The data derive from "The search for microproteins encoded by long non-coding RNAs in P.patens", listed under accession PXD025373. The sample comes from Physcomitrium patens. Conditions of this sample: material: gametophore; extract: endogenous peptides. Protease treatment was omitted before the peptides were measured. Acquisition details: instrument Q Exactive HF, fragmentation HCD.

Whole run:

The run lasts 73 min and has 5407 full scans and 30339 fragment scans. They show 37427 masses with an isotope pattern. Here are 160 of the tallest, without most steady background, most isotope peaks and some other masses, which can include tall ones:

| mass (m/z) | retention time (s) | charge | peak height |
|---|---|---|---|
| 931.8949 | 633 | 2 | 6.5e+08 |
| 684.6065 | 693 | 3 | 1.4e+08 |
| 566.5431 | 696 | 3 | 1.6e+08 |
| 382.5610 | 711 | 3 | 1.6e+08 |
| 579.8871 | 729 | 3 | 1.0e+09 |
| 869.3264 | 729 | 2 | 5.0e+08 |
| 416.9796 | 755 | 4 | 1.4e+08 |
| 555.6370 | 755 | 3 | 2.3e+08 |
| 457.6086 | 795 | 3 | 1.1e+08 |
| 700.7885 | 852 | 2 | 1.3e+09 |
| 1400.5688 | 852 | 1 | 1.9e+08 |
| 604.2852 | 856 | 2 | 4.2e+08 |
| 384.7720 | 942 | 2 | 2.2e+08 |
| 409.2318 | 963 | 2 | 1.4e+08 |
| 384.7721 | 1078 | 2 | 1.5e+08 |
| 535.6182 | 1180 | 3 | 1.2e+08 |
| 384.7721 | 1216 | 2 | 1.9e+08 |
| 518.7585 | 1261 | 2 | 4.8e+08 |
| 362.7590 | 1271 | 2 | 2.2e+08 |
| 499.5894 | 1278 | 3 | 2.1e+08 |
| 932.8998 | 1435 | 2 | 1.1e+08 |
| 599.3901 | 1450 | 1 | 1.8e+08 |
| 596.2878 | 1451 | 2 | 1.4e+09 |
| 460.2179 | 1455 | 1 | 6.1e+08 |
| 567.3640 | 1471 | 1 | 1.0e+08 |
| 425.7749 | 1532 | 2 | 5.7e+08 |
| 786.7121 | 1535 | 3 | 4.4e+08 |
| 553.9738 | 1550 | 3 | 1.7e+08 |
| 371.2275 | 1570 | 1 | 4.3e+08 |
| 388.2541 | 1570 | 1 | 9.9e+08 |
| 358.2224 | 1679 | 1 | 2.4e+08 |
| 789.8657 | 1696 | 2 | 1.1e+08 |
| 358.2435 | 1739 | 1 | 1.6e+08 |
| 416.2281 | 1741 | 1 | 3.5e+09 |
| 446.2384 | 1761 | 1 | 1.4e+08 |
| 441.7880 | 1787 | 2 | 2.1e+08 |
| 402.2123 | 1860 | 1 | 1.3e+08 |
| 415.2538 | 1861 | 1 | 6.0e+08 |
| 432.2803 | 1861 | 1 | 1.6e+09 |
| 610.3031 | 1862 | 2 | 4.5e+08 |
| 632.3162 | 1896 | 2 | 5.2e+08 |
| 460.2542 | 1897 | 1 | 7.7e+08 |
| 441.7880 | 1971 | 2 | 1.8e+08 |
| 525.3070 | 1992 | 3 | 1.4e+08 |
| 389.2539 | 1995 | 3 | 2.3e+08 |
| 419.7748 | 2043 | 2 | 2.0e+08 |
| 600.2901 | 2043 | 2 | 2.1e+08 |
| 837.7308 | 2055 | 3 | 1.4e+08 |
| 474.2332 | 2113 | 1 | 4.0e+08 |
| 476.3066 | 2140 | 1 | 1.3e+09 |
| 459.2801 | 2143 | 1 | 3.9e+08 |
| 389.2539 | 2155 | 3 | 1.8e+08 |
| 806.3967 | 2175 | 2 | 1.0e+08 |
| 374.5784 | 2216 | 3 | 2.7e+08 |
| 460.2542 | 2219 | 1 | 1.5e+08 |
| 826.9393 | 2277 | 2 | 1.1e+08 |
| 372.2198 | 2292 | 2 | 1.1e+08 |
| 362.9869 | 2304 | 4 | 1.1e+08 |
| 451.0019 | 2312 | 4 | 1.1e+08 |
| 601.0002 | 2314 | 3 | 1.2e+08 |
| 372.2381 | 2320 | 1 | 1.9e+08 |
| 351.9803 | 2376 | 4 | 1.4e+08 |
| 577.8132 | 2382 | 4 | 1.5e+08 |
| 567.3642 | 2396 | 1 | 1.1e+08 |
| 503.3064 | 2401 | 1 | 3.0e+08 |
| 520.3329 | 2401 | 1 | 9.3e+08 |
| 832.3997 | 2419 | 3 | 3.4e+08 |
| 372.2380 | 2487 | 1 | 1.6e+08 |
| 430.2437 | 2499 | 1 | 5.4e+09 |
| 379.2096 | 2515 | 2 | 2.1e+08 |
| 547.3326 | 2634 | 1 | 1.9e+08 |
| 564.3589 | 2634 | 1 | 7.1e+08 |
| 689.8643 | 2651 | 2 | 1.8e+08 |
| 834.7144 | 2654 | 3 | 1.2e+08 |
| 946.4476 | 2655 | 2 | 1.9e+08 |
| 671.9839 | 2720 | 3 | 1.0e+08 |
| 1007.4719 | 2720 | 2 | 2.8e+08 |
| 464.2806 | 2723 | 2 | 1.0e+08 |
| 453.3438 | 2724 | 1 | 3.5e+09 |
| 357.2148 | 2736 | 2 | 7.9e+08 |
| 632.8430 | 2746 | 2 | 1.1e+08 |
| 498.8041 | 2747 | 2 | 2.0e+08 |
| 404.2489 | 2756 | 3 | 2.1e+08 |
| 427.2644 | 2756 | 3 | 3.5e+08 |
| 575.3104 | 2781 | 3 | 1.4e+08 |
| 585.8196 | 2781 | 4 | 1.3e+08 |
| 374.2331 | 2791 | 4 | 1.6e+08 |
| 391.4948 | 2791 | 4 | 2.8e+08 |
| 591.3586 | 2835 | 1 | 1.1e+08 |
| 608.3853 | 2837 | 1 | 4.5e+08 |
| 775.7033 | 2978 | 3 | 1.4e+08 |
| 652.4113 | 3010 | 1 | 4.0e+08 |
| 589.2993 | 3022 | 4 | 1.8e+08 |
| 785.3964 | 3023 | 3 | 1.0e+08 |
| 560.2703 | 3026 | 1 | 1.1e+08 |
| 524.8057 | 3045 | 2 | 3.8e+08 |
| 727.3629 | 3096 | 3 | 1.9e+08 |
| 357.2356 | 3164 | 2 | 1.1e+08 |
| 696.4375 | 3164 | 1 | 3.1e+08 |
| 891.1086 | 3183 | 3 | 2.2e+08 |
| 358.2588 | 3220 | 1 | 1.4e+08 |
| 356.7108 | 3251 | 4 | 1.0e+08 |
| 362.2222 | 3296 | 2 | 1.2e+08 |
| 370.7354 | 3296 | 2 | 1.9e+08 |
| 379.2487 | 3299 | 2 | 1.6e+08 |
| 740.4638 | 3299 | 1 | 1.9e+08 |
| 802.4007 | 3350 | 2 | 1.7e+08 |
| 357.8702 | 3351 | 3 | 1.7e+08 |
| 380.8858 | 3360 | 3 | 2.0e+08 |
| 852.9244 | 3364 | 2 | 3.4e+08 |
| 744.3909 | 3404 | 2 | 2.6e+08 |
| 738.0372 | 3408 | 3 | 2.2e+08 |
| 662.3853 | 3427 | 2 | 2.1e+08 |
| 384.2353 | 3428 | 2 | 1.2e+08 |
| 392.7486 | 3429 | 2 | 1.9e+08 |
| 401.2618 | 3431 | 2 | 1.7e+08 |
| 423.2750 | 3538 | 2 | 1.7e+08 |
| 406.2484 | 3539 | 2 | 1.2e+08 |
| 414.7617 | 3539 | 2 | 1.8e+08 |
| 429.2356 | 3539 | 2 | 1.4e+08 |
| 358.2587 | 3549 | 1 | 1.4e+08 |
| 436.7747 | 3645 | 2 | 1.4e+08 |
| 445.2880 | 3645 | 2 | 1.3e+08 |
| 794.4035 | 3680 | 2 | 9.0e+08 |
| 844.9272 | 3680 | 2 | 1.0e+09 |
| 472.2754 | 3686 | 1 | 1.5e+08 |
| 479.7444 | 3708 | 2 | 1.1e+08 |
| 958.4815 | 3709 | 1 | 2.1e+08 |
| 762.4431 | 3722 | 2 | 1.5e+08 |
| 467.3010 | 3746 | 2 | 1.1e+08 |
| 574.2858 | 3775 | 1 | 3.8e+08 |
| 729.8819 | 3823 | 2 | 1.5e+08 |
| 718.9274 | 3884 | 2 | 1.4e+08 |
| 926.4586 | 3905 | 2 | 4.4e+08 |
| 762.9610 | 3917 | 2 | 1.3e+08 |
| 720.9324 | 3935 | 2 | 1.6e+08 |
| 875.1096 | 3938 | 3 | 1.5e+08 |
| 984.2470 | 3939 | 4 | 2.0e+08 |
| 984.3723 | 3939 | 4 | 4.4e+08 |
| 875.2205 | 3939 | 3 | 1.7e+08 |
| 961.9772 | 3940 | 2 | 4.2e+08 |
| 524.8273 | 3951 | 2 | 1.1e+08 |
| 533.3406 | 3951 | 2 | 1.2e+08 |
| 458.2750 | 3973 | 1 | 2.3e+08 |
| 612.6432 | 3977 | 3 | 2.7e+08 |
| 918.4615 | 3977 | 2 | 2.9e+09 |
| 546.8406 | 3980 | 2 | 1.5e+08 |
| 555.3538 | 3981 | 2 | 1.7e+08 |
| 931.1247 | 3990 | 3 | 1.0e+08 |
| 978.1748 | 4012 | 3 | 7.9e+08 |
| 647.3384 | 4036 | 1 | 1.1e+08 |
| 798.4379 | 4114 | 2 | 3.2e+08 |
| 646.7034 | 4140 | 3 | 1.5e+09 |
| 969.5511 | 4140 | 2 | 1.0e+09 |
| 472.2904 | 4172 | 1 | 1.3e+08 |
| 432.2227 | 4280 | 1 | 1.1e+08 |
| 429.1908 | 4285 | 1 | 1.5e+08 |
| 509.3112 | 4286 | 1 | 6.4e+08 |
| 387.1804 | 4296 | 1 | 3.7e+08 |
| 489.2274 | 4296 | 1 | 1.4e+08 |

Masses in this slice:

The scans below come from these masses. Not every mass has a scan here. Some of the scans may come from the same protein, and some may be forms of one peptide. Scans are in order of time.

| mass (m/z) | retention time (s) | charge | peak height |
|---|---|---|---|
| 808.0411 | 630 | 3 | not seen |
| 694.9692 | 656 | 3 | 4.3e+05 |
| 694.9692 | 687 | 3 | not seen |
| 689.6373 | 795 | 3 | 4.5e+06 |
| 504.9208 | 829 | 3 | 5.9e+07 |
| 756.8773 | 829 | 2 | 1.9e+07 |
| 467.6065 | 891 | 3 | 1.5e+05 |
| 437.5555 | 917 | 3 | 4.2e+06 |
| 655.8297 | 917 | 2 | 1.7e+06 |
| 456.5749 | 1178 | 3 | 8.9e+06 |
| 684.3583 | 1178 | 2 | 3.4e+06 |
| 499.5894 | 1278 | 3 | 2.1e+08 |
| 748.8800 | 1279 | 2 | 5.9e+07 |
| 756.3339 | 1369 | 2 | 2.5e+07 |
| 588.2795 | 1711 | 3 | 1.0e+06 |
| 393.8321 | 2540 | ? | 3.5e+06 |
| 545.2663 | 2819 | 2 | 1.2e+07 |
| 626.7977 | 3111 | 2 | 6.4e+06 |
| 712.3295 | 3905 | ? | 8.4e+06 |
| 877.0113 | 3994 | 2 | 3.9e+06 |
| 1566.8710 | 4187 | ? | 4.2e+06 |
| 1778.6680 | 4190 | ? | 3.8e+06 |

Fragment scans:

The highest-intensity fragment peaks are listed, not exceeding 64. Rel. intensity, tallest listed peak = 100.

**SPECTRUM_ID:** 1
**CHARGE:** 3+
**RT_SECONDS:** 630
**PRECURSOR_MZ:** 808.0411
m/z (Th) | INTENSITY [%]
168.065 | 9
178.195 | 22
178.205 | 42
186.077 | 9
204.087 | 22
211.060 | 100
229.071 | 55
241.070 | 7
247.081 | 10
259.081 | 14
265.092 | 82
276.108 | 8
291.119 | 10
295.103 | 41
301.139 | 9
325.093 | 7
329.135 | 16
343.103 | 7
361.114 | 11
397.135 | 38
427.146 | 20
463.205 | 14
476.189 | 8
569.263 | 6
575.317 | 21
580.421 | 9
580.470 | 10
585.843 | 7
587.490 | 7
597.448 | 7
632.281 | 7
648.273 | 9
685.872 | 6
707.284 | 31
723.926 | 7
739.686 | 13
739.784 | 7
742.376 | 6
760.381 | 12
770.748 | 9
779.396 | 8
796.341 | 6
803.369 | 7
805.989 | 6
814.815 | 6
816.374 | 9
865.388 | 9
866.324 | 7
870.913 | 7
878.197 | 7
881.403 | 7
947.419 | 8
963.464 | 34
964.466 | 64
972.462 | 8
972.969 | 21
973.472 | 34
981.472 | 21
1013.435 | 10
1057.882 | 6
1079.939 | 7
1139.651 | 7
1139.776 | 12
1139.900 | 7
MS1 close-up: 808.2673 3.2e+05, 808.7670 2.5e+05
Explained peaks: none made
Suggested sequence: none found

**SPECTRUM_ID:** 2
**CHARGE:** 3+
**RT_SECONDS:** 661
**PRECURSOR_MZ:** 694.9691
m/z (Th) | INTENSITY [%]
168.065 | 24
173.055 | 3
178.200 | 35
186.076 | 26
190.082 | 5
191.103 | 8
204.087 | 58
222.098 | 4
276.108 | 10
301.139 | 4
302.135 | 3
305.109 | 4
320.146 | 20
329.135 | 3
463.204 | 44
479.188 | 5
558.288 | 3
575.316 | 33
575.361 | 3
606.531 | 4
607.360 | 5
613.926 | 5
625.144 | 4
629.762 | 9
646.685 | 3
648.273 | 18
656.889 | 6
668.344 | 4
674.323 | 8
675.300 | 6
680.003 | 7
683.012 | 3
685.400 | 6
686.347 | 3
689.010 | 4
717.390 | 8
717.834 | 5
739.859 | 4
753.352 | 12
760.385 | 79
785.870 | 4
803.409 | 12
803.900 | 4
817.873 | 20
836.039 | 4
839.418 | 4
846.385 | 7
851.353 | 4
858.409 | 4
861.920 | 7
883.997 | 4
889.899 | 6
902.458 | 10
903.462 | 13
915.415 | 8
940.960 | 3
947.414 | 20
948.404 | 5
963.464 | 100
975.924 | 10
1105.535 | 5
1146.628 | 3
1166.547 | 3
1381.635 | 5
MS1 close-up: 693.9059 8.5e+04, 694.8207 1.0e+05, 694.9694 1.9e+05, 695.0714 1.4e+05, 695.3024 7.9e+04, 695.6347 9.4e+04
Explained peaks: 190.082 y2, 305.109 y3, 674.323 b13++, 717.834 b14++, 753.352 b15++, 817.873 b16++, 846.385 b17++, 889.899 b18++, 947.414 b19++, 975.924 b20++, 173.055 y2-NH3
Suggested sequence: AERMAGGRAAM(ox)QTSAEGSDGN
Probability: 55%
Alternatives: AERM(ox)AGGRAAMQTSAEGSDGN, probability 35%
Same sequence; the site is what is uncertain.
Source protein: PII protein (PpGLB1, A0JC00)

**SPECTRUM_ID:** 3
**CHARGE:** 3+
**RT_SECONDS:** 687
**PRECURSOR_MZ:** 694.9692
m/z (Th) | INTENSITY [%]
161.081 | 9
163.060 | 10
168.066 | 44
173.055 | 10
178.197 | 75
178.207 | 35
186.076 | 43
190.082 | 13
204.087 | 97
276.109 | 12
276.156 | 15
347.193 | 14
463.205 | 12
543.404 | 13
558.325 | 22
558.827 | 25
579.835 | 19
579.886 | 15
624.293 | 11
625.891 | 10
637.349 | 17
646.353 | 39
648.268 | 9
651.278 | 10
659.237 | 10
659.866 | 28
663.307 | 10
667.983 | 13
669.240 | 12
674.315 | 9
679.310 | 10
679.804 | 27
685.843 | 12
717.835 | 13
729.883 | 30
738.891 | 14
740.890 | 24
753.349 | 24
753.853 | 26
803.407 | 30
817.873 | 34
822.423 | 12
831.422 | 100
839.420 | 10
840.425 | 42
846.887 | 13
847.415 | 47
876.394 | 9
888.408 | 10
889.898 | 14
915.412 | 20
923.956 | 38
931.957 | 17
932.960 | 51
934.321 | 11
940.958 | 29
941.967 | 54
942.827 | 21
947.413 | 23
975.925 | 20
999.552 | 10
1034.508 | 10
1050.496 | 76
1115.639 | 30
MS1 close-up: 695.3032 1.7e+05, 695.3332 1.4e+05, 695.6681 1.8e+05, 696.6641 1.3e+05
Explained peaks: 190.082 y2, 674.315 b13++, 717.835 b14++, 753.349 b15++, 817.873 b16++, 889.898 b18++, 947.413 b19++, 975.925 b20++, 173.055 y2-NH3, 753.853 b15++ M+1
Suggested sequence: AERMAGGRAAM(ox)QTSAEGSDGN
Probability: 50%
Alternatives: AERM(ox)AGGRAAMQTSAEGSDGN, probability 40%
Same sequence; the site is what is uncertain.
Source protein: PII protein (PpGLB1, A0JC00)

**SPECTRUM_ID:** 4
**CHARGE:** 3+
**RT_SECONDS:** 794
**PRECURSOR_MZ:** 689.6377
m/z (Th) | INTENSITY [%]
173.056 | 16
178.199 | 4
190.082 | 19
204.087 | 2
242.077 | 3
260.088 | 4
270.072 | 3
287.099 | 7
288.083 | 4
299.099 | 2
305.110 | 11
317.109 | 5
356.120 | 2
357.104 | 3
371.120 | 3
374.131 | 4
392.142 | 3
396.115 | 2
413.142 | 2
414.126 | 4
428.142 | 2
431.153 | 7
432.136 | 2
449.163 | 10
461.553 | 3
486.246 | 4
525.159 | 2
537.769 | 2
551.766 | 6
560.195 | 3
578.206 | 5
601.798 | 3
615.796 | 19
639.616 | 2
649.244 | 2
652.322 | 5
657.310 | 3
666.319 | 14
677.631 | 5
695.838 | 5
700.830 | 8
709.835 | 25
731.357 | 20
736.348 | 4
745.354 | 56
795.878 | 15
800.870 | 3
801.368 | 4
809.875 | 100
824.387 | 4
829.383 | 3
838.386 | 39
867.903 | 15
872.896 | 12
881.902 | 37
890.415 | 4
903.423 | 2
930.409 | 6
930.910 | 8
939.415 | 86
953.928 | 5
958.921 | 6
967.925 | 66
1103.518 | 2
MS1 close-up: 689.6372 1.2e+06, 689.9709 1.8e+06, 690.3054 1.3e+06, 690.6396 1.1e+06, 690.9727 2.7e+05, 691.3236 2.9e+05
Explained peaks: 190.082 y2, 305.110 y3, 392.142 y4, 449.163 y5, 578.206 y6, 649.244 y7, 486.246 b10++, 551.766 b11++, 615.796 b12++, 666.319 b13++, 709.835 b14++, 745.354 b15++, 809.875 b16++, 838.386 b17++, 881.902 b18++, 939.415 b19++, 967.925 b20++, 173.056 y2-NH3, 287.099 y3-H2O, 288.083 y3-NH3, 374.131 y4-H2O, 431.153 y5-H2O, 432.136 y5-NH3, 560.195 y6-H2O, 657.310 b13-H2O++, 700.830 b14-H2O++, 736.348 b15-H2O++, 800.870 b16-H2O++, 801.368 b16-NH3++, 829.383 b17-H2O++, 872.896 b18-H2O++, 930.409 b19-H2O++, 930.910 b19-NH3++, 958.921 b20-H2O++, 242.077 int GSD-H2O, 260.088 int GSD, 317.109 int GSDG
Suggested sequence: AERMAGGRAAMQTSAEGSDGN
Probability: 99%
Alternatives: none
Source protein: PII protein (PpGLB1, A0JC00)

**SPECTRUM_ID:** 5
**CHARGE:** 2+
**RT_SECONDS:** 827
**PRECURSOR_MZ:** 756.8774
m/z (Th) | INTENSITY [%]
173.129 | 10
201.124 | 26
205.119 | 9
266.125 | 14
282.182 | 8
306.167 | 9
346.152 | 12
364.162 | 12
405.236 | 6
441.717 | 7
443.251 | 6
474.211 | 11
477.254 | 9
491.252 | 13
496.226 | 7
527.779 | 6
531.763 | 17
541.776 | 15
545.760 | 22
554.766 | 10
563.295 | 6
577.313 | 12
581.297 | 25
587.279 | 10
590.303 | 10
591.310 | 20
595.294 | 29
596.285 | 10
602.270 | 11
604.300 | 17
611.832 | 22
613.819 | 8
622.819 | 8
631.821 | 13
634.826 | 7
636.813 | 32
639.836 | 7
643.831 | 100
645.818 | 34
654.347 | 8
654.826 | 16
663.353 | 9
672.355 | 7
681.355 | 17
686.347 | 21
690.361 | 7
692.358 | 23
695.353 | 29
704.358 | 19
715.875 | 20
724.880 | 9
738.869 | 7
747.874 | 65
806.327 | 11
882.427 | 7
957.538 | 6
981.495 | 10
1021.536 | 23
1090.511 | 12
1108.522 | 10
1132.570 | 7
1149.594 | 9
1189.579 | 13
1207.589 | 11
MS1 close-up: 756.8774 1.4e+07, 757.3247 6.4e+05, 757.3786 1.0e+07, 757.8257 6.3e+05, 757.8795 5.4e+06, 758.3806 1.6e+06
Explained peaks: 205.119 y2, 306.167 y3, 405.236 y4, 1021.536 y11, 1149.594 y12, 643.831 y13++, 692.358 y14++, 364.162 b3, 1108.522 b11, 554.766 b11++, 1207.589 b12, 604.300 b12++, 654.826 b13++, 704.358 b14++, 957.538 y11-CH4SO, 1132.570 y12-NH3, 611.832 y13-CH4SO++, 634.826 y13-H2O++, 346.152 b3-H2O, 474.211 b4-H2O, 602.270 b6-H2O, 806.327 b8-H2O, 496.226 b10-H2O++, 1090.511 b11-H2O, 545.760 b11-H2O++, 1189.579 b12-H2O, 595.294 b12-H2O++, 645.818 b13-H2O++, 695.353 b14-H2O++, 724.880 prec-CH4SO++, 747.874 prec-H2O++, 173.129 int VT-CO, 201.124 int VT, 266.125 int HQ
Suggested sequence: EPHQGAGM(ox)KGVVTVS
Probability: 99%
Alternatives: none
Source protein: Plastocyanin, chloroplastic (PETE, Q9SXW9)

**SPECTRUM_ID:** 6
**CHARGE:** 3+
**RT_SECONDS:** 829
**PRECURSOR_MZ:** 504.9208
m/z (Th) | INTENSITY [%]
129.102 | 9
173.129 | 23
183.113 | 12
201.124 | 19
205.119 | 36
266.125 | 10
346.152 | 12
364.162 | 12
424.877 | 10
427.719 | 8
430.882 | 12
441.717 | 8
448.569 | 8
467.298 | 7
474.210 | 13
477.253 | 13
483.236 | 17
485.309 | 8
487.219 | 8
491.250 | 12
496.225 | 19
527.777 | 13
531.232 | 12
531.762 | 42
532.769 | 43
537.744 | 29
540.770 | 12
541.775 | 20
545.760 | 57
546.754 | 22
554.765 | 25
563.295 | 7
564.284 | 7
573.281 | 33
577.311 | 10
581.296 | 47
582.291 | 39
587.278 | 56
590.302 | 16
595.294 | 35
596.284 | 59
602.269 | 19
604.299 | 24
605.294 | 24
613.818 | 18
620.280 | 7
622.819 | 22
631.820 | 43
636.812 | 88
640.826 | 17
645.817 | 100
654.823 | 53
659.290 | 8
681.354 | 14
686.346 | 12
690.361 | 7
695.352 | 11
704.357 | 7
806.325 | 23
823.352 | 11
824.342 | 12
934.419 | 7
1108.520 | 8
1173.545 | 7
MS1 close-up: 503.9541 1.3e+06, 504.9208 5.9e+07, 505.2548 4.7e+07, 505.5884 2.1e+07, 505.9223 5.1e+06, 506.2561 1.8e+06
Same neutral mass as scan 5, at another charge and at about the same time. Recurring here: that scan's b3, b11, b11++, b12++, b13++, b14++ and y2.
Explained peaks: 205.119 y2, 364.162 b3, 620.280 b6, 824.342 b8, 1108.520 b11, 554.765 b11++, 604.299 b12++, 654.823 b13++, 704.357 b14++, 346.152 b3-H2O, 474.210 b4-H2O, 531.232 b5-H2O, 602.269 b6-H2O, 659.290 b7-H2O, 806.325 b8-H2O, 934.419 b9-H2O, 496.225 b10-H2O++, 545.760 b11-H2O++, 595.294 b12-H2O++, 645.817 b13-H2O++, 695.352 b14-H2O++
Suggested sequence: EPHQGAGM(ox)KGVVTVS
Probability: 99%
Alternatives: none
Source protein: Plastocyanin, chloroplastic (PETE, Q9SXW9)

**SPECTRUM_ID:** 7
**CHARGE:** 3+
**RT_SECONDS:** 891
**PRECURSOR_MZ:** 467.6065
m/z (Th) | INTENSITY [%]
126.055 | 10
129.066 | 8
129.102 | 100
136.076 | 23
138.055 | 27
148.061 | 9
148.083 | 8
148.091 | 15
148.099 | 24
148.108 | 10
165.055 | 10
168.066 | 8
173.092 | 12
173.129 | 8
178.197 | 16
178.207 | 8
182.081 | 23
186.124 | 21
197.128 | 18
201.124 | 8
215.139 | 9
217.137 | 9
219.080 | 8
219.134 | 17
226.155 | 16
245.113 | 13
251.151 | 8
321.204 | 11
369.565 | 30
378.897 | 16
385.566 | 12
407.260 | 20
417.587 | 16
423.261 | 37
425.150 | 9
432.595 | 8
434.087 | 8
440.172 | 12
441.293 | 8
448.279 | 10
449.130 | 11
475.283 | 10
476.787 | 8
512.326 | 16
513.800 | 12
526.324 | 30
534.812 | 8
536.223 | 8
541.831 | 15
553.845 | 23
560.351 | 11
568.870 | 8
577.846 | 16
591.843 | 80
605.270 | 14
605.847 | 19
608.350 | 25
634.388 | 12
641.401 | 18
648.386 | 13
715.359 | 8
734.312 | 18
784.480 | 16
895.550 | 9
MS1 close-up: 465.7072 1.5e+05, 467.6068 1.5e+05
Explained peaks: 219.134 y2, 608.350 y12++, 186.124 b2, 441.293 b4, 895.550 b9, 448.279 b9++, 476.787 b10++, 526.324 b11++, 591.843 b12++, 648.386 b13++, 201.124 y2-H2O
Suggested sequence: GKVRPATGKGVMLS
Probability: 99%
Alternatives: none
Source protein: S-(hydroxymethyl)glutathione dehydrogenase (LOC112290780, A0A2K1JM97)

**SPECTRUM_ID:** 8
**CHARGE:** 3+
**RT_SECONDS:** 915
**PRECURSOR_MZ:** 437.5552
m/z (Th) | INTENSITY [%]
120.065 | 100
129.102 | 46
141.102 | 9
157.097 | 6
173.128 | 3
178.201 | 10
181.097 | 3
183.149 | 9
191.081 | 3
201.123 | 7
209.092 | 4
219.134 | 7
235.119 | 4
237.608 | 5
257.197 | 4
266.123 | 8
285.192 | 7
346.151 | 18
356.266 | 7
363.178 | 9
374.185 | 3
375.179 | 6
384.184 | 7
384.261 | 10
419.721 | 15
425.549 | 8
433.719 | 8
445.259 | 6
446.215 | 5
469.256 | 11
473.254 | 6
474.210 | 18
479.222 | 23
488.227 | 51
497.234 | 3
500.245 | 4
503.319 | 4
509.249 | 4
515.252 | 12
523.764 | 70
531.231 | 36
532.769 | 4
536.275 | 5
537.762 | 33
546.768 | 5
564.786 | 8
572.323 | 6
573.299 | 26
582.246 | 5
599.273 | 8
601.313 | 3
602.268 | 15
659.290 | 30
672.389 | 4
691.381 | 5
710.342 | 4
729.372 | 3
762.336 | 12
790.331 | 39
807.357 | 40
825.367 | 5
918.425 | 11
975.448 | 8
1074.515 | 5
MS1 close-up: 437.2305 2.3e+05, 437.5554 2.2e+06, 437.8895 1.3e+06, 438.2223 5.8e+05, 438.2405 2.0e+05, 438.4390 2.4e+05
Explained peaks: 120.065 y1, 219.134 y2, 503.319 y5, 691.381 y7, 497.234 b10++, 546.768 b11++, 201.123 y2-H2O, 209.092 b2-H2O, 346.151 b3-H2O, 474.210 b4-H2O, 237.608 b4-H2O++, 531.231 b5-H2O, 266.123 b5-H2O++, 602.268 b6-H2O, 659.290 b7-H2O, 790.331 b8-H2O, 918.425 b9-H2O, 975.448 b10-H2O, 488.227 b10-H2O++, 1074.515 b11-H2O, 537.762 b11-H2O++, 129.102 int GV-CO, 157.097 int GV, 235.119 int PH, 285.192 int KGV, 363.178 int PHQ, 374.185 int GMKG, 384.261 int KGVV
Suggested sequence: EPHQGAGMKGVVT
Probability: 90%
Alternatives: none
Source protein: Plastocyanin, chloroplastic (PETE, Q9SXW9)

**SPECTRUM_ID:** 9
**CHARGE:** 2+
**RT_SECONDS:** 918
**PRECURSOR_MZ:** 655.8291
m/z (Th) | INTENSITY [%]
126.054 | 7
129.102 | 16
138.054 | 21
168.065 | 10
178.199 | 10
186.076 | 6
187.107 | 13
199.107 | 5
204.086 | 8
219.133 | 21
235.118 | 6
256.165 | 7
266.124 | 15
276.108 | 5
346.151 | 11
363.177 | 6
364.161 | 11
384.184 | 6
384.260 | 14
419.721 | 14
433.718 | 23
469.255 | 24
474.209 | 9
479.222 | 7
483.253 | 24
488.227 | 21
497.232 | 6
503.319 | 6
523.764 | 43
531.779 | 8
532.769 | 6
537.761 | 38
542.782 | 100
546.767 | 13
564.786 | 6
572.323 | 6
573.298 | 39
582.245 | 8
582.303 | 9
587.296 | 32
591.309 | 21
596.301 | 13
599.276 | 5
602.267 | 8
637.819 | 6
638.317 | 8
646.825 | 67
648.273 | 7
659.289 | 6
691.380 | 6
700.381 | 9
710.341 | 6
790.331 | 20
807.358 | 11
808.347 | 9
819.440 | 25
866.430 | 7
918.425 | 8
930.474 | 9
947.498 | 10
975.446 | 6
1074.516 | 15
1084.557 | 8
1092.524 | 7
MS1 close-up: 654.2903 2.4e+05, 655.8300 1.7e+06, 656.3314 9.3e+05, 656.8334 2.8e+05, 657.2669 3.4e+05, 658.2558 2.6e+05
Same neutral mass as scan 8, at another charge and at about the same time. The peaks in common include that scan's b10++, b11++, y2, y5 and y7.
Explained peaks: 219.133 y2, 503.319 y5, 691.380 y7, 819.440 y9, 947.498 y10, 1084.557 y11, 542.782 y11++, 591.309 y12++, 364.161 b3, 808.347 b8, 497.232 b10++, 1092.524 b11, 546.767 b11++, 596.301 b12++, 930.474 y10-NH3, 582.303 y12-H2O++, 346.151 b3-H2O, 474.209 b4-H2O, 602.267 b6-H2O, 659.289 b7-H2O, 790.331 b8-H2O, 918.425 b9-H2O, 975.446 b10-H2O, 488.227 b10-H2O++, 1074.516 b11-H2O, 537.761 b11-H2O++, 587.296 b12-H2O++, 199.107 a2, 646.825 prec-H2O++, 235.118 int PH, 256.165 int GVV, 266.124 int HQ, 363.177 int PHQ, 384.260 int KGVV
Suggested sequence: EPHQGAGMKGVVT
Probability: 99%
Alternatives: none
Source protein: Plastocyanin, chloroplastic (PETE, Q9SXW9)

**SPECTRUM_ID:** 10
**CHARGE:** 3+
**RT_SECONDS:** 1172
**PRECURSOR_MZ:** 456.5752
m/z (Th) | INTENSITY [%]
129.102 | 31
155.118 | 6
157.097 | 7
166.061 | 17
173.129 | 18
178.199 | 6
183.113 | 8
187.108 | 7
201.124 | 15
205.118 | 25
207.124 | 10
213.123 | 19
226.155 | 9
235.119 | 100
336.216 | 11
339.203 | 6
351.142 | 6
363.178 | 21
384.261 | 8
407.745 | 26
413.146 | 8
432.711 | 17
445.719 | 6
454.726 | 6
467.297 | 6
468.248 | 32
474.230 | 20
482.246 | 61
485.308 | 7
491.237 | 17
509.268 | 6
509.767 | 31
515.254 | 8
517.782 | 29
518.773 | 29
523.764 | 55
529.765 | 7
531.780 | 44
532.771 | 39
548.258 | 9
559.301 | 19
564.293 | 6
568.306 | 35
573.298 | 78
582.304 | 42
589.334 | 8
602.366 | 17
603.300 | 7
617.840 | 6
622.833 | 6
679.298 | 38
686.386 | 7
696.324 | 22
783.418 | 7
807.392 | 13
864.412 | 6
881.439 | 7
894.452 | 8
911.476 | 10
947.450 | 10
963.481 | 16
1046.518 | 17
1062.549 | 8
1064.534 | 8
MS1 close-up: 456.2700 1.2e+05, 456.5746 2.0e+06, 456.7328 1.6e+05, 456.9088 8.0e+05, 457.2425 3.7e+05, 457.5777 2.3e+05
Compared with scan 5, this peptide measures about 145.04 Da lighter. The peaks in common include scan 5's y2. Shifted by that mass, divided by the ion's charge: scan 5's b11 to 963.481 (b10 here), b11++ to 482.246 (b10++ here), b12 to 1062.549 (b11 here), b12++ to 531.780 (b11++ here), b13++ to 582.304 (b12++ here).
Explained peaks: 205.118 y2, 235.119 b2, 363.178 b3, 491.237 b5, 548.258 b6, 679.298 b7, 807.392 b8, 864.412 b9, 432.711 b9++, 963.481 b10, 482.246 b10++, 1062.549 b11, 531.780 b11++, 582.304 b12++, 187.108 y2-H2O, 573.298 b12-H2O++, 622.833 b13-H2O++, 207.124 a2, 129.102 int GV-CO, 157.097 int GV, 173.129 int VT-CO, 183.113 int VT-H2O, 201.124 int VT, 384.261 int KGVV
Suggested sequence: PHQGAGMKGVVTVS
Probability: 99%
Alternatives: none
Source protein: Plastocyanin, chloroplastic (PETE, Q9SXW9)

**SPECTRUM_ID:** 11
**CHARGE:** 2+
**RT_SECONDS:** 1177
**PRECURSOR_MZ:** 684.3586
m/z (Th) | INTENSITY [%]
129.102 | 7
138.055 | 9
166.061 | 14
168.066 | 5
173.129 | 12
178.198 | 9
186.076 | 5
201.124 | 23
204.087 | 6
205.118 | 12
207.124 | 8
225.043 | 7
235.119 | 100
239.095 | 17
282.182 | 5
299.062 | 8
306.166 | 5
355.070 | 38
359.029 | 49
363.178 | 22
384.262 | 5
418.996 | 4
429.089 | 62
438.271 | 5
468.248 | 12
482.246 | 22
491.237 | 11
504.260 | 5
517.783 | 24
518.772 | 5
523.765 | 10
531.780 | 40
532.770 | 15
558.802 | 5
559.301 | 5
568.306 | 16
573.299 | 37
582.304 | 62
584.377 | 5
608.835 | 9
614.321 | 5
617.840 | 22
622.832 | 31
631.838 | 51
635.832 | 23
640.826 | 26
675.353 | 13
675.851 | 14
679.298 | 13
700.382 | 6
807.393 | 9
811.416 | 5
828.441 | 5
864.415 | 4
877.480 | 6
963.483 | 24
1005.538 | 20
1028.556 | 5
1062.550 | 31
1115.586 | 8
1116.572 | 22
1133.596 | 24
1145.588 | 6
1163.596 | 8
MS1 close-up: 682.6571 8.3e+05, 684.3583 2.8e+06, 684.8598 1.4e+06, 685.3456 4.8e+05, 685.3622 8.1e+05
Same neutral mass as scan 10, in a different charge state and at about the same time. Recurring here: that scan's b8, b9, b10, b10++, b11, b11++, b12++ and y2.
Explained peaks: 205.118 y2, 306.166 y3, 877.480 y9, 1005.538 y11, 1133.596 y12, 635.832 y13++, 235.119 b2, 363.178 b3, 491.237 b5, 679.298 b7, 807.393 b8, 864.415 b9, 963.483 b10, 482.246 b10++, 1062.550 b11, 531.780 b11++, 1163.596 b12, 582.304 b12++, 631.838 b13++, 1115.586 y12-H2O, 1116.572 y12-NH3, 1145.588 b12-H2O, 573.299 b12-H2O++, 622.832 b13-H2O++, 207.124 a2, 675.353 prec-H2O++, 675.851 prec-NH3++, 173.129 int VT-CO, 201.124 int VT, 384.262 int KGVV
Suggested sequence: PHQGAGMKGVVTVS
Probability: 99%
Alternatives: none
Source protein: Plastocyanin, chloroplastic (PETE, Q9SXW9)

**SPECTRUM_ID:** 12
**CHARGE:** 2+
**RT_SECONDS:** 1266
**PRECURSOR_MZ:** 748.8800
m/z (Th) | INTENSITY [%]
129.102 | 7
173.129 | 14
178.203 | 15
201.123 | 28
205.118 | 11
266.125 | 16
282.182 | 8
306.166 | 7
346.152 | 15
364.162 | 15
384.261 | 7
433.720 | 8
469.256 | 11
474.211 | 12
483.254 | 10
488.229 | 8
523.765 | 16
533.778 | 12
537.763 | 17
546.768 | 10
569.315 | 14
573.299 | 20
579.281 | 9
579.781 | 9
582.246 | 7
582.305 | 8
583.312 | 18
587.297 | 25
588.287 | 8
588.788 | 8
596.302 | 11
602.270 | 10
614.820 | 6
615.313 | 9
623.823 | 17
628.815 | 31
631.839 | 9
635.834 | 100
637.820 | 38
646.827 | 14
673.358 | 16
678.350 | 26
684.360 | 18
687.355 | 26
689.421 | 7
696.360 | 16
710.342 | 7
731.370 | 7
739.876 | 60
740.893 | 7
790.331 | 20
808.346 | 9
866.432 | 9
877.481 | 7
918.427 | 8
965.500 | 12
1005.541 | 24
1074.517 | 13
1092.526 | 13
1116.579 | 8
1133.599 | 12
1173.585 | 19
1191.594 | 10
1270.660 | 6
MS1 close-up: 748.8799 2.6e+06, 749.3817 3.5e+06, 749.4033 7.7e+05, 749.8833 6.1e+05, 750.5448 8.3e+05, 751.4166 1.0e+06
Compared with scan 5, this peptide measures about 15.99 Da lighter. Shared peaks include that scan's b3, y2 and y3. Shifted by that mass, divided by the ion's charge: that scan's b11 to 1092.526, b11++ to 546.768, b12 to 1191.594, b12++ to 596.302, b13++ to 646.827.
Explained peaks: 205.118 y2, 306.166 y3, 689.421 y7, 877.481 y9, 1005.541 y11, 1133.599 y12, 1270.660 y13, 635.834 y13++, 684.360 y14++, 364.162 b3, 808.346 b8, 1092.526 b11, 546.768 b11++, 1191.594 b12, 596.302 b12++, 646.827 b13++, 696.360 b14++, 1116.579 y12-NH3, 346.152 b3-H2O, 474.211 b4-H2O, 602.270 b6-H2O, 790.331 b8-H2O, 918.427 b9-H2O, 488.229 b10-H2O++, 1074.517 b11-H2O, 537.763 b11-H2O++, 1173.585 b12-H2O, 587.297 b12-H2O++, 637.820 b13-H2O++, 687.355 b14-H2O++, 739.876 prec-H2O++, 173.129 int VT-CO, 201.123 int VT, 266.125 int HQ, 384.261 int KGVV
Suggested sequence: EPHQGAGMKGVVTVS
Probability: 99%
Alternatives: none
Source protein: Plastocyanin, chloroplastic (PETE, Q9SXW9)

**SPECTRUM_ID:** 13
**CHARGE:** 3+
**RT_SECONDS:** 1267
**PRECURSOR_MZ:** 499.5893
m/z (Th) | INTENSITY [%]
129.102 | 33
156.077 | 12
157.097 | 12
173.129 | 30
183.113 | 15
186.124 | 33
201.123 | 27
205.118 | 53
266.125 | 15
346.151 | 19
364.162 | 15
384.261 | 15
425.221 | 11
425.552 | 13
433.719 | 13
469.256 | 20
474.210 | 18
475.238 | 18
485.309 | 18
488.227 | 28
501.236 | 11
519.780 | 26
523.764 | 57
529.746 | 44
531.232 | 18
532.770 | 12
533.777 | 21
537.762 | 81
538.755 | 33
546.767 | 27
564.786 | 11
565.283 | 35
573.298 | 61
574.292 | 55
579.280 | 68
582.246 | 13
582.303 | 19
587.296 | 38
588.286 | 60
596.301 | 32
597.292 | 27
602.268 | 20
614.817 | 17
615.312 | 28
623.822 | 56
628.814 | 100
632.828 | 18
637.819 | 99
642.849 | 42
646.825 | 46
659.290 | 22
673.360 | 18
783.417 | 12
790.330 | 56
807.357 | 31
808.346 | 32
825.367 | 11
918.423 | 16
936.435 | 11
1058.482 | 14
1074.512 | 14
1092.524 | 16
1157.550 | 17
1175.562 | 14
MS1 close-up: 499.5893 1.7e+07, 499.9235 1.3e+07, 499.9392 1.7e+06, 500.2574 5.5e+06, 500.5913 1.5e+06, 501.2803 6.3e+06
The same neutral mass as scan 12, in a different charge state and at about the same time. Recurring here: that scan's b3, b8, b11, b11++, b12++, b13++ and y2.
Explained peaks: 205.118 y2, 364.162 b3, 808.346 b8, 936.435 b9, 1092.524 b11, 546.767 b11++, 596.301 b12++, 646.825 b13++, 346.151 b3-H2O, 474.210 b4-H2O, 531.232 b5-H2O, 602.268 b6-H2O, 659.290 b7-H2O, 790.330 b8-H2O, 918.423 b9-H2O, 488.227 b10-H2O++, 1074.512 b11-H2O, 537.762 b11-H2O++, 587.296 b12-H2O++, 637.819 b13-H2O++, 384.261 int KGVV
Suggested sequence: EPHQGAGMKGVVTVS
Probability: 90%
Alternatives: none
Source protein: Plastocyanin, chloroplastic (PETE, Q9SXW9)

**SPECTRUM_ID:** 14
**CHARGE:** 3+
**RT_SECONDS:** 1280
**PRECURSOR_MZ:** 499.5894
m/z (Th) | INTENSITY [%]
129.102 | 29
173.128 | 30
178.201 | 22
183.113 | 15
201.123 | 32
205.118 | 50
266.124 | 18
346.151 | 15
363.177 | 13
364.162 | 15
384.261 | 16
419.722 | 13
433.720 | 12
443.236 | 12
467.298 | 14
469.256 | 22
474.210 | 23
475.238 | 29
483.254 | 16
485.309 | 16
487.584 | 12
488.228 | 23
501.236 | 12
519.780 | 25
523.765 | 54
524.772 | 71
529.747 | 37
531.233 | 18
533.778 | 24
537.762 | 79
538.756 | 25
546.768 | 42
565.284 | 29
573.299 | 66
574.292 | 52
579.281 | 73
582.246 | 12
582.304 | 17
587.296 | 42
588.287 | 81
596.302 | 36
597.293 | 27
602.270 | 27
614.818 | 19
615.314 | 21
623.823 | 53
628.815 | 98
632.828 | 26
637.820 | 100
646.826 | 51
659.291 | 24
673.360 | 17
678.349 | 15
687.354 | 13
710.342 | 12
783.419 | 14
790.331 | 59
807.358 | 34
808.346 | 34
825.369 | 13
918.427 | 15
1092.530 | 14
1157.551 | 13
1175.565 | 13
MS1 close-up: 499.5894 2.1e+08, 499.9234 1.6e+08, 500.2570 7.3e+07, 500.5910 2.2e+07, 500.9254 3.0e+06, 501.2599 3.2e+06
The same precursor as scan 13 and at about the same time. Shared peaks include that scan's b3, b8, b11, b11++, b12++, b13++ and y2.
Explained peaks: 205.118 y2, 364.162 b3, 808.346 b8, 1092.530 b11, 546.768 b11++, 596.302 b12++, 646.826 b13++, 346.151 b3-H2O, 474.210 b4-H2O, 531.233 b5-H2O, 602.270 b6-H2O, 659.291 b7-H2O, 790.331 b8-H2O, 918.427 b9-H2O, 488.228 b10-H2O++, 537.762 b11-H2O++, 587.296 b12-H2O++, 637.820 b13-H2O++, 687.354 b14-H2O++, 363.177 int PHQ, 384.261 int KGVV
Suggested sequence: EPHQGAGMKGVVTVS
Probability: 90%
Alternatives: none
Source protein: Plastocyanin, chloroplastic (PETE, Q9SXW9)

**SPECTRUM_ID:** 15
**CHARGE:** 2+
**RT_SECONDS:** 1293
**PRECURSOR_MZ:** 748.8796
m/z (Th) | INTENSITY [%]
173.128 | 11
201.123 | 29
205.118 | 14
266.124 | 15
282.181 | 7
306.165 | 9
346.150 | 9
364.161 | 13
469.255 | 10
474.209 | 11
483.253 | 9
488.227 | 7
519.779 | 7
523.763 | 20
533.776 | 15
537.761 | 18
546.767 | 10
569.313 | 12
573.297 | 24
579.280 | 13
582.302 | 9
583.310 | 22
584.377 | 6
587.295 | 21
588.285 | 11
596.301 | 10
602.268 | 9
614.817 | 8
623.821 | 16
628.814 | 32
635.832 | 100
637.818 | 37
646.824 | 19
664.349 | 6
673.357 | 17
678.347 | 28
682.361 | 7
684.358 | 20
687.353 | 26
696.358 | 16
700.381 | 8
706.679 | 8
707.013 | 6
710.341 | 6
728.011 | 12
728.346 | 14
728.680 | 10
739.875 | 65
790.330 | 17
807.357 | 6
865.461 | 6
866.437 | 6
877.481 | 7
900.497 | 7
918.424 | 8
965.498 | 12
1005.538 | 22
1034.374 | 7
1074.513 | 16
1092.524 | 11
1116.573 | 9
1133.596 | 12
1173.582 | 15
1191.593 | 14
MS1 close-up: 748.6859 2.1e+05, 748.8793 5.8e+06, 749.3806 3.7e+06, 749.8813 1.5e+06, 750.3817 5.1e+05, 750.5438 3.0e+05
Same precursor as scan 12 and at about the same time. The peaks in common include that scan's b14++, y2, y3, y9, y11, y12, y13++ and y14++.
Explained peaks: 205.118 y2, 306.165 y3, 877.481 y9, 1005.538 y11, 1133.596 y12, 635.832 y13++, 684.358 y14++, 364.161 b3, 1092.524 b11, 546.767 b11++, 1191.593 b12, 596.301 b12++, 646.824 b13++, 696.358 b14++, 1116.573 y12-NH3, 346.150 b3-H2O, 474.209 b4-H2O, 602.268 b6-H2O, 790.330 b8-H2O, 918.424 b9-H2O, 488.227 b10-H2O++, 1074.513 b11-H2O, 537.761 b11-H2O++, 1173.582 b12-H2O, 587.295 b12-H2O++, 637.818 b13-H2O++, 687.353 b14-H2O++, 739.875 prec-H2O++, 173.128 int VT-CO, 201.123 int VT, 266.124 int HQ
Suggested sequence: EPHQGAGMKGVVTVS
Probability: 99%
Alternatives: none
Source protein: Plastocyanin, chloroplastic (PETE, Q9SXW9)

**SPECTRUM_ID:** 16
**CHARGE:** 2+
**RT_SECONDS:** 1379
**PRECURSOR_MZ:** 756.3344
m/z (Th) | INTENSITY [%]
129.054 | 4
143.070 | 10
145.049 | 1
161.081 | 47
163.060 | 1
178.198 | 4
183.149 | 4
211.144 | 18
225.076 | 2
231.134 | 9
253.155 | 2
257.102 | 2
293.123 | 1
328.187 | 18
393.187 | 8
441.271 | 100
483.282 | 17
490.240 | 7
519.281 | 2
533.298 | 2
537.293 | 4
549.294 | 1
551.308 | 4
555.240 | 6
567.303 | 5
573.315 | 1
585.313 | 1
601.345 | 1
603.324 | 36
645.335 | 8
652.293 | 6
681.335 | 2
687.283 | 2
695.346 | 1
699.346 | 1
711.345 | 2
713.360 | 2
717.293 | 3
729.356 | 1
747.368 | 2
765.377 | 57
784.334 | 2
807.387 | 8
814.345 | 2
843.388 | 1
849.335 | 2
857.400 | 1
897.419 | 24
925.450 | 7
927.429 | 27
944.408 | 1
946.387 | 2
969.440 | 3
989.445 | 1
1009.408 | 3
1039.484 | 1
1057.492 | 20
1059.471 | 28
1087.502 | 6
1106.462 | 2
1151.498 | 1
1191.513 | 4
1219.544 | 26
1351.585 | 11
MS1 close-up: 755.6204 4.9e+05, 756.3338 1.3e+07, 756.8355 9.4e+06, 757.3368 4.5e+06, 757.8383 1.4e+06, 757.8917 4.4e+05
Explained peaks: none made
Suggested sequence: none found

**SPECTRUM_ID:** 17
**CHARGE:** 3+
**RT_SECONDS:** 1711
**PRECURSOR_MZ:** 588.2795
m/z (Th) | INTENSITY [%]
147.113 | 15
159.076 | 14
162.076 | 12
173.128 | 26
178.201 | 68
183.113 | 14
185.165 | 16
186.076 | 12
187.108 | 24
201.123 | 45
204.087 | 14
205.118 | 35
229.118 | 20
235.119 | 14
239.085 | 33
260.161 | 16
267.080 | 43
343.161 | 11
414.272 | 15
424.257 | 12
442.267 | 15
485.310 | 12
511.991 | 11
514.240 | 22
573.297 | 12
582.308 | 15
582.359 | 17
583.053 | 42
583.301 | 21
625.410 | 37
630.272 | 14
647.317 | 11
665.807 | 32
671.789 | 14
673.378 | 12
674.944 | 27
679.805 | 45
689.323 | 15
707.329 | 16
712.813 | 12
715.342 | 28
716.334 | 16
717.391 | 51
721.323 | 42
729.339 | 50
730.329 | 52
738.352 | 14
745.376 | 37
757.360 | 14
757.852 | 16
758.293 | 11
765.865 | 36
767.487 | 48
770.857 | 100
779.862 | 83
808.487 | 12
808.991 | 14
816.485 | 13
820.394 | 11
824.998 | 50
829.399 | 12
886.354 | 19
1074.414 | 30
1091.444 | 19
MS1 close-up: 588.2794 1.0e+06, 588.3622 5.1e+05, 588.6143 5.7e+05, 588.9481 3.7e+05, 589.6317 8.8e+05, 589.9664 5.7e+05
Relative to scan 14, the neutral mass is about 266.07 Da heavier. Shared peaks include that scan's y2. Shifted by that mass, divided by the ion's charge: that scan's b8 to 1074.414 (b10 here), b11++ to 679.805 (b13++ here), b12++ to 729.339 (b14++ here), b13++ to 779.862 (b15++ here).
Explained peaks: 205.118 y2, 267.080 b2, 758.293 b6, 886.354 b8, 1074.414 b10, 630.272 b12++, 679.805 b13++, 729.339 b14++, 779.862 b15++, 829.399 b16++, 187.108 y2-H2O, 770.857 b15-H2O++, 820.394 b16-H2O++, 239.085 a2
Suggested sequence: YCEPHQGAGMKGVVTVS
Probability: 99%
Alternatives: none
Source protein: Plastocyanin, chloroplastic (PETE, Q9SXW9)

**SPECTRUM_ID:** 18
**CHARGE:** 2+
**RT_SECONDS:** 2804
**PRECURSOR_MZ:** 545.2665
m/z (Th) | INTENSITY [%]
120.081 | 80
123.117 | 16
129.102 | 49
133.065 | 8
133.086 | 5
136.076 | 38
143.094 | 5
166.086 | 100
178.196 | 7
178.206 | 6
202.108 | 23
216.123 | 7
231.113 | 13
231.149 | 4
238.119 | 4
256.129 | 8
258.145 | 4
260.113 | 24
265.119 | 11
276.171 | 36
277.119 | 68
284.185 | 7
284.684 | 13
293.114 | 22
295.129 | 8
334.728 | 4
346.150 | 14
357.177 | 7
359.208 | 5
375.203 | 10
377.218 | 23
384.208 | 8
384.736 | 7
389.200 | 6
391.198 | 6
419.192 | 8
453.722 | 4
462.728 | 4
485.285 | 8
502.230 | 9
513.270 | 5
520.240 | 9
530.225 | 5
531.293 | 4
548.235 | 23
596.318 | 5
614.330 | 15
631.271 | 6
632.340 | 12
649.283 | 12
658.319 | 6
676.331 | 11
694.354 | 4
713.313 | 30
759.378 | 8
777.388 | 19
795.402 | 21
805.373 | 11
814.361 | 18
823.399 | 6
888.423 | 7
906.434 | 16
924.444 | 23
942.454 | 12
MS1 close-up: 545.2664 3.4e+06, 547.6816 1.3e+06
Explained peaks: 166.086 y1, 295.129 y2, 713.313 y6, 814.361 y7, 942.454 y8, 276.171 b2, 377.218 b3, 531.293 b5, 632.340 b6, 795.402 b7, 924.444 b8, 462.728 b8++, 277.119 y2-H2O, 359.208 b3-H2O, 614.330 b6-H2O, 777.388 b7-H2O, 389.200 b7-H2O++, 906.434 b8-H2O, 453.722 b8-H2O++, 238.119 int TPG-H2O, 256.129 int TPG, 265.119 int TY, 293.114 int YE, 357.177 int TPGT, 419.192 int PGTY, 548.235 int PGTYE, 120.081 immonium F, 136.076 immonium Y
Suggested sequence: FKTPGTYEF
Probability: 98%
Alternatives: none
Source protein: Plastocyanin, chloroplastic (PETE, Q9SXW9)

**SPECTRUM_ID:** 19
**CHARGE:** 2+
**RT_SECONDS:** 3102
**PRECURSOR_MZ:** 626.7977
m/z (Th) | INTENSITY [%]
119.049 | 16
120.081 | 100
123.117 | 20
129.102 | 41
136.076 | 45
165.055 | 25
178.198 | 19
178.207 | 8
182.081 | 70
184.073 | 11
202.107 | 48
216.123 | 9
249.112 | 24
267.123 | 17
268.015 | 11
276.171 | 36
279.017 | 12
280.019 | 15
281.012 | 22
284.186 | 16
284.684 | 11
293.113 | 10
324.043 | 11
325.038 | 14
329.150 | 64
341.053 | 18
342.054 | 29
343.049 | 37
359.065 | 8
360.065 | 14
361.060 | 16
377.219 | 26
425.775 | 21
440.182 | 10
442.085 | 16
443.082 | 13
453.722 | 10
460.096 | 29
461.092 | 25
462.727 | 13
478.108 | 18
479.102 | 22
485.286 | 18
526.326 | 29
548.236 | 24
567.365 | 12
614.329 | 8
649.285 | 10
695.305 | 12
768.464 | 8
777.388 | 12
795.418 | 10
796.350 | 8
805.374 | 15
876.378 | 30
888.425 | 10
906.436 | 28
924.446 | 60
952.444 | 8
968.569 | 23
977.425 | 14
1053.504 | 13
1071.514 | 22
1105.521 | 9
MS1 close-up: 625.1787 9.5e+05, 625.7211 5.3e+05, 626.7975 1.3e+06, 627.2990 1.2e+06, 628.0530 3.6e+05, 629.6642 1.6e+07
Relative to scan 18, this peptide measures about 163.06 Da heavier. The peaks in common include that scan's b2, b3, b8 and b8++. Moved by the same mass: that scan's y1 to 329.150 (y2 here), y6 to 876.378 (y7 here), y7 to 977.425 (y8 here), y8 to 1105.521 (y9 here).
Explained peaks: 182.081 y1, 329.150 y2, 876.378 y7, 977.425 y8, 1105.521 y9, 276.171 b2, 377.219 b3, 924.446 b8, 462.727 b8++, 1071.514 b9, 440.182 y3-H2O, 614.329 b6-H2O, 777.388 b7-H2O, 906.436 b8-H2O, 453.722 b8-H2O++, 1053.504 b9-H2O, 293.113 int YE, 548.236 int PGTYE, 695.305 int PGTYEF, 120.081 immonium F, 136.076 immonium Y
Suggested sequence: FKTPGTYEFY
Probability: 95%
Alternatives: none
Source protein: Plastocyanin, chloroplastic (PETE, Q9SXW9)

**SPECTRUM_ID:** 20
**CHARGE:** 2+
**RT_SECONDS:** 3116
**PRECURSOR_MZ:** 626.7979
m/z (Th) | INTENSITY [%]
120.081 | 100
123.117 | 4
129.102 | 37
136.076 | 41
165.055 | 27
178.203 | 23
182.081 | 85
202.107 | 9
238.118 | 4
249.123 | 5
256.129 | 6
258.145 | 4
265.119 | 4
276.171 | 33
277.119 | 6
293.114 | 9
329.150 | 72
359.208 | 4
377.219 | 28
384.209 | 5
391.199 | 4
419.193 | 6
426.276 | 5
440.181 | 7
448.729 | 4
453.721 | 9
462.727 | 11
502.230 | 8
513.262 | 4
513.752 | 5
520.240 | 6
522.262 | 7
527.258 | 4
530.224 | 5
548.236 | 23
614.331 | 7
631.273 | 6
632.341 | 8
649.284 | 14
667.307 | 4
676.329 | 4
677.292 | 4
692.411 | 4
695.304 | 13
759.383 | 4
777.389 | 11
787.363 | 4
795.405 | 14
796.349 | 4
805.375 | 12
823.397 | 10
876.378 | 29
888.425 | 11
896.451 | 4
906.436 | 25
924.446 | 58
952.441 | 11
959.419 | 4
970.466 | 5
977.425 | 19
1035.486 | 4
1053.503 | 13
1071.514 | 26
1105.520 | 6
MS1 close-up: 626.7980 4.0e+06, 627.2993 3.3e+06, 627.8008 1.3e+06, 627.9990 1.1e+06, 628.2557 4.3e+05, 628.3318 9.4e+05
Same precursor as scan 19 and at about the same time. Recurring here: scan 19's b8, b8++, b9, y1, y2, y7, y8 and y9.
Explained peaks: 182.081 y1, 329.150 y2, 876.378 y7, 977.425 y8, 1105.520 y9, 276.171 b2, 377.219 b3, 632.341 b6, 795.405 b7, 924.446 b8, 462.727 b8++, 1071.514 b9, 440.181 y3-H2O, 959.419 y8-H2O, 359.208 b3-H2O, 614.331 b6-H2O, 777.389 b7-H2O, 906.436 b8-H2O, 453.721 b8-H2O++, 1053.503 b9-H2O, 527.258 b9-H2O++, 896.451 a8, 238.118 int TPG-H2O, 249.123 int EF-CO, 256.129 int TPG, 265.119 int TY, 277.119 int EF, 293.114 int YE, 419.193 int PGTY, 548.236 int PGTYE, 695.304 int PGTYEF, 120.081 immonium F, 136.076 immonium Y
Suggested sequence: FKTPGTYEFY
Probability: 98%
Alternatives: none
Source protein: Plastocyanin, chloroplastic (PETE, Q9SXW9)

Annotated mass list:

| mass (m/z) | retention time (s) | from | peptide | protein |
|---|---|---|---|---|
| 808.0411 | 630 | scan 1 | unlabelled | - |
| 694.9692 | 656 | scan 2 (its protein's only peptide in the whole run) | AERMAGGRAAM(ox)QTSAEGSDGN (site uncertain) | PpGLB1 (rests on one peptide) |
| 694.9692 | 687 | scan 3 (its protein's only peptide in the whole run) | AERMAGGRAAM(ox)QTSAEGSDGN (site uncertain) | PpGLB1 (rests on one peptide) |
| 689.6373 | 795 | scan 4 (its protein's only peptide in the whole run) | AERMAGGRAAMQTSAEGSDGN | PpGLB1 (rests on one peptide) |
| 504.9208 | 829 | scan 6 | EPHQGAGM(ox)KGVVTVS | PETE |
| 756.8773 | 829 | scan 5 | EPHQGAGM(ox)KGVVTVS | PETE |
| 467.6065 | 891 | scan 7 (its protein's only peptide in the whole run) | GKVRPATGKGVMLS | S-(hydroxymethyl)glutathione dehydrogenase (A0A2K1JM97) (rests on one peptide) |
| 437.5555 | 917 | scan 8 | EPHQGAGMKGVVT | PETE |
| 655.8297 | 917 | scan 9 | EPHQGAGMKGVVT | PETE |
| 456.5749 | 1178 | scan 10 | PHQGAGMKGVVTVS | PETE |
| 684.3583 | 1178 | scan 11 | PHQGAGMKGVVTVS | PETE |
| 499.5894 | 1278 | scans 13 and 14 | EPHQGAGMKGVVTVS | PETE |
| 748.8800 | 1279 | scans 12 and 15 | EPHQGAGMKGVVTVS | PETE |
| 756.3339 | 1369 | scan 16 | unlabelled | - |
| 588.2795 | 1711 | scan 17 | YCEPHQGAGMKGVVTVS | PETE |
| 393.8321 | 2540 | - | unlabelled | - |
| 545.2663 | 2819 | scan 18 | FKTPGTYEF | PETE |
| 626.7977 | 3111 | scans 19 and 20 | FKTPGTYEFY | PETE |
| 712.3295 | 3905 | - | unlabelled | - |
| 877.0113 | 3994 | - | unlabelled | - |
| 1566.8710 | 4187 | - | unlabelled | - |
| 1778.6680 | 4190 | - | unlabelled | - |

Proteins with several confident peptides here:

- Scans 5, 6, 8, 9, 10, 11, 12, 13, 14, 15, 17, 18, 19 and 20: 6 peptides of Plastocyanin, chloroplastic (PETE, Q9SXW9). These scans cover residues 143-168 of its 168 residues.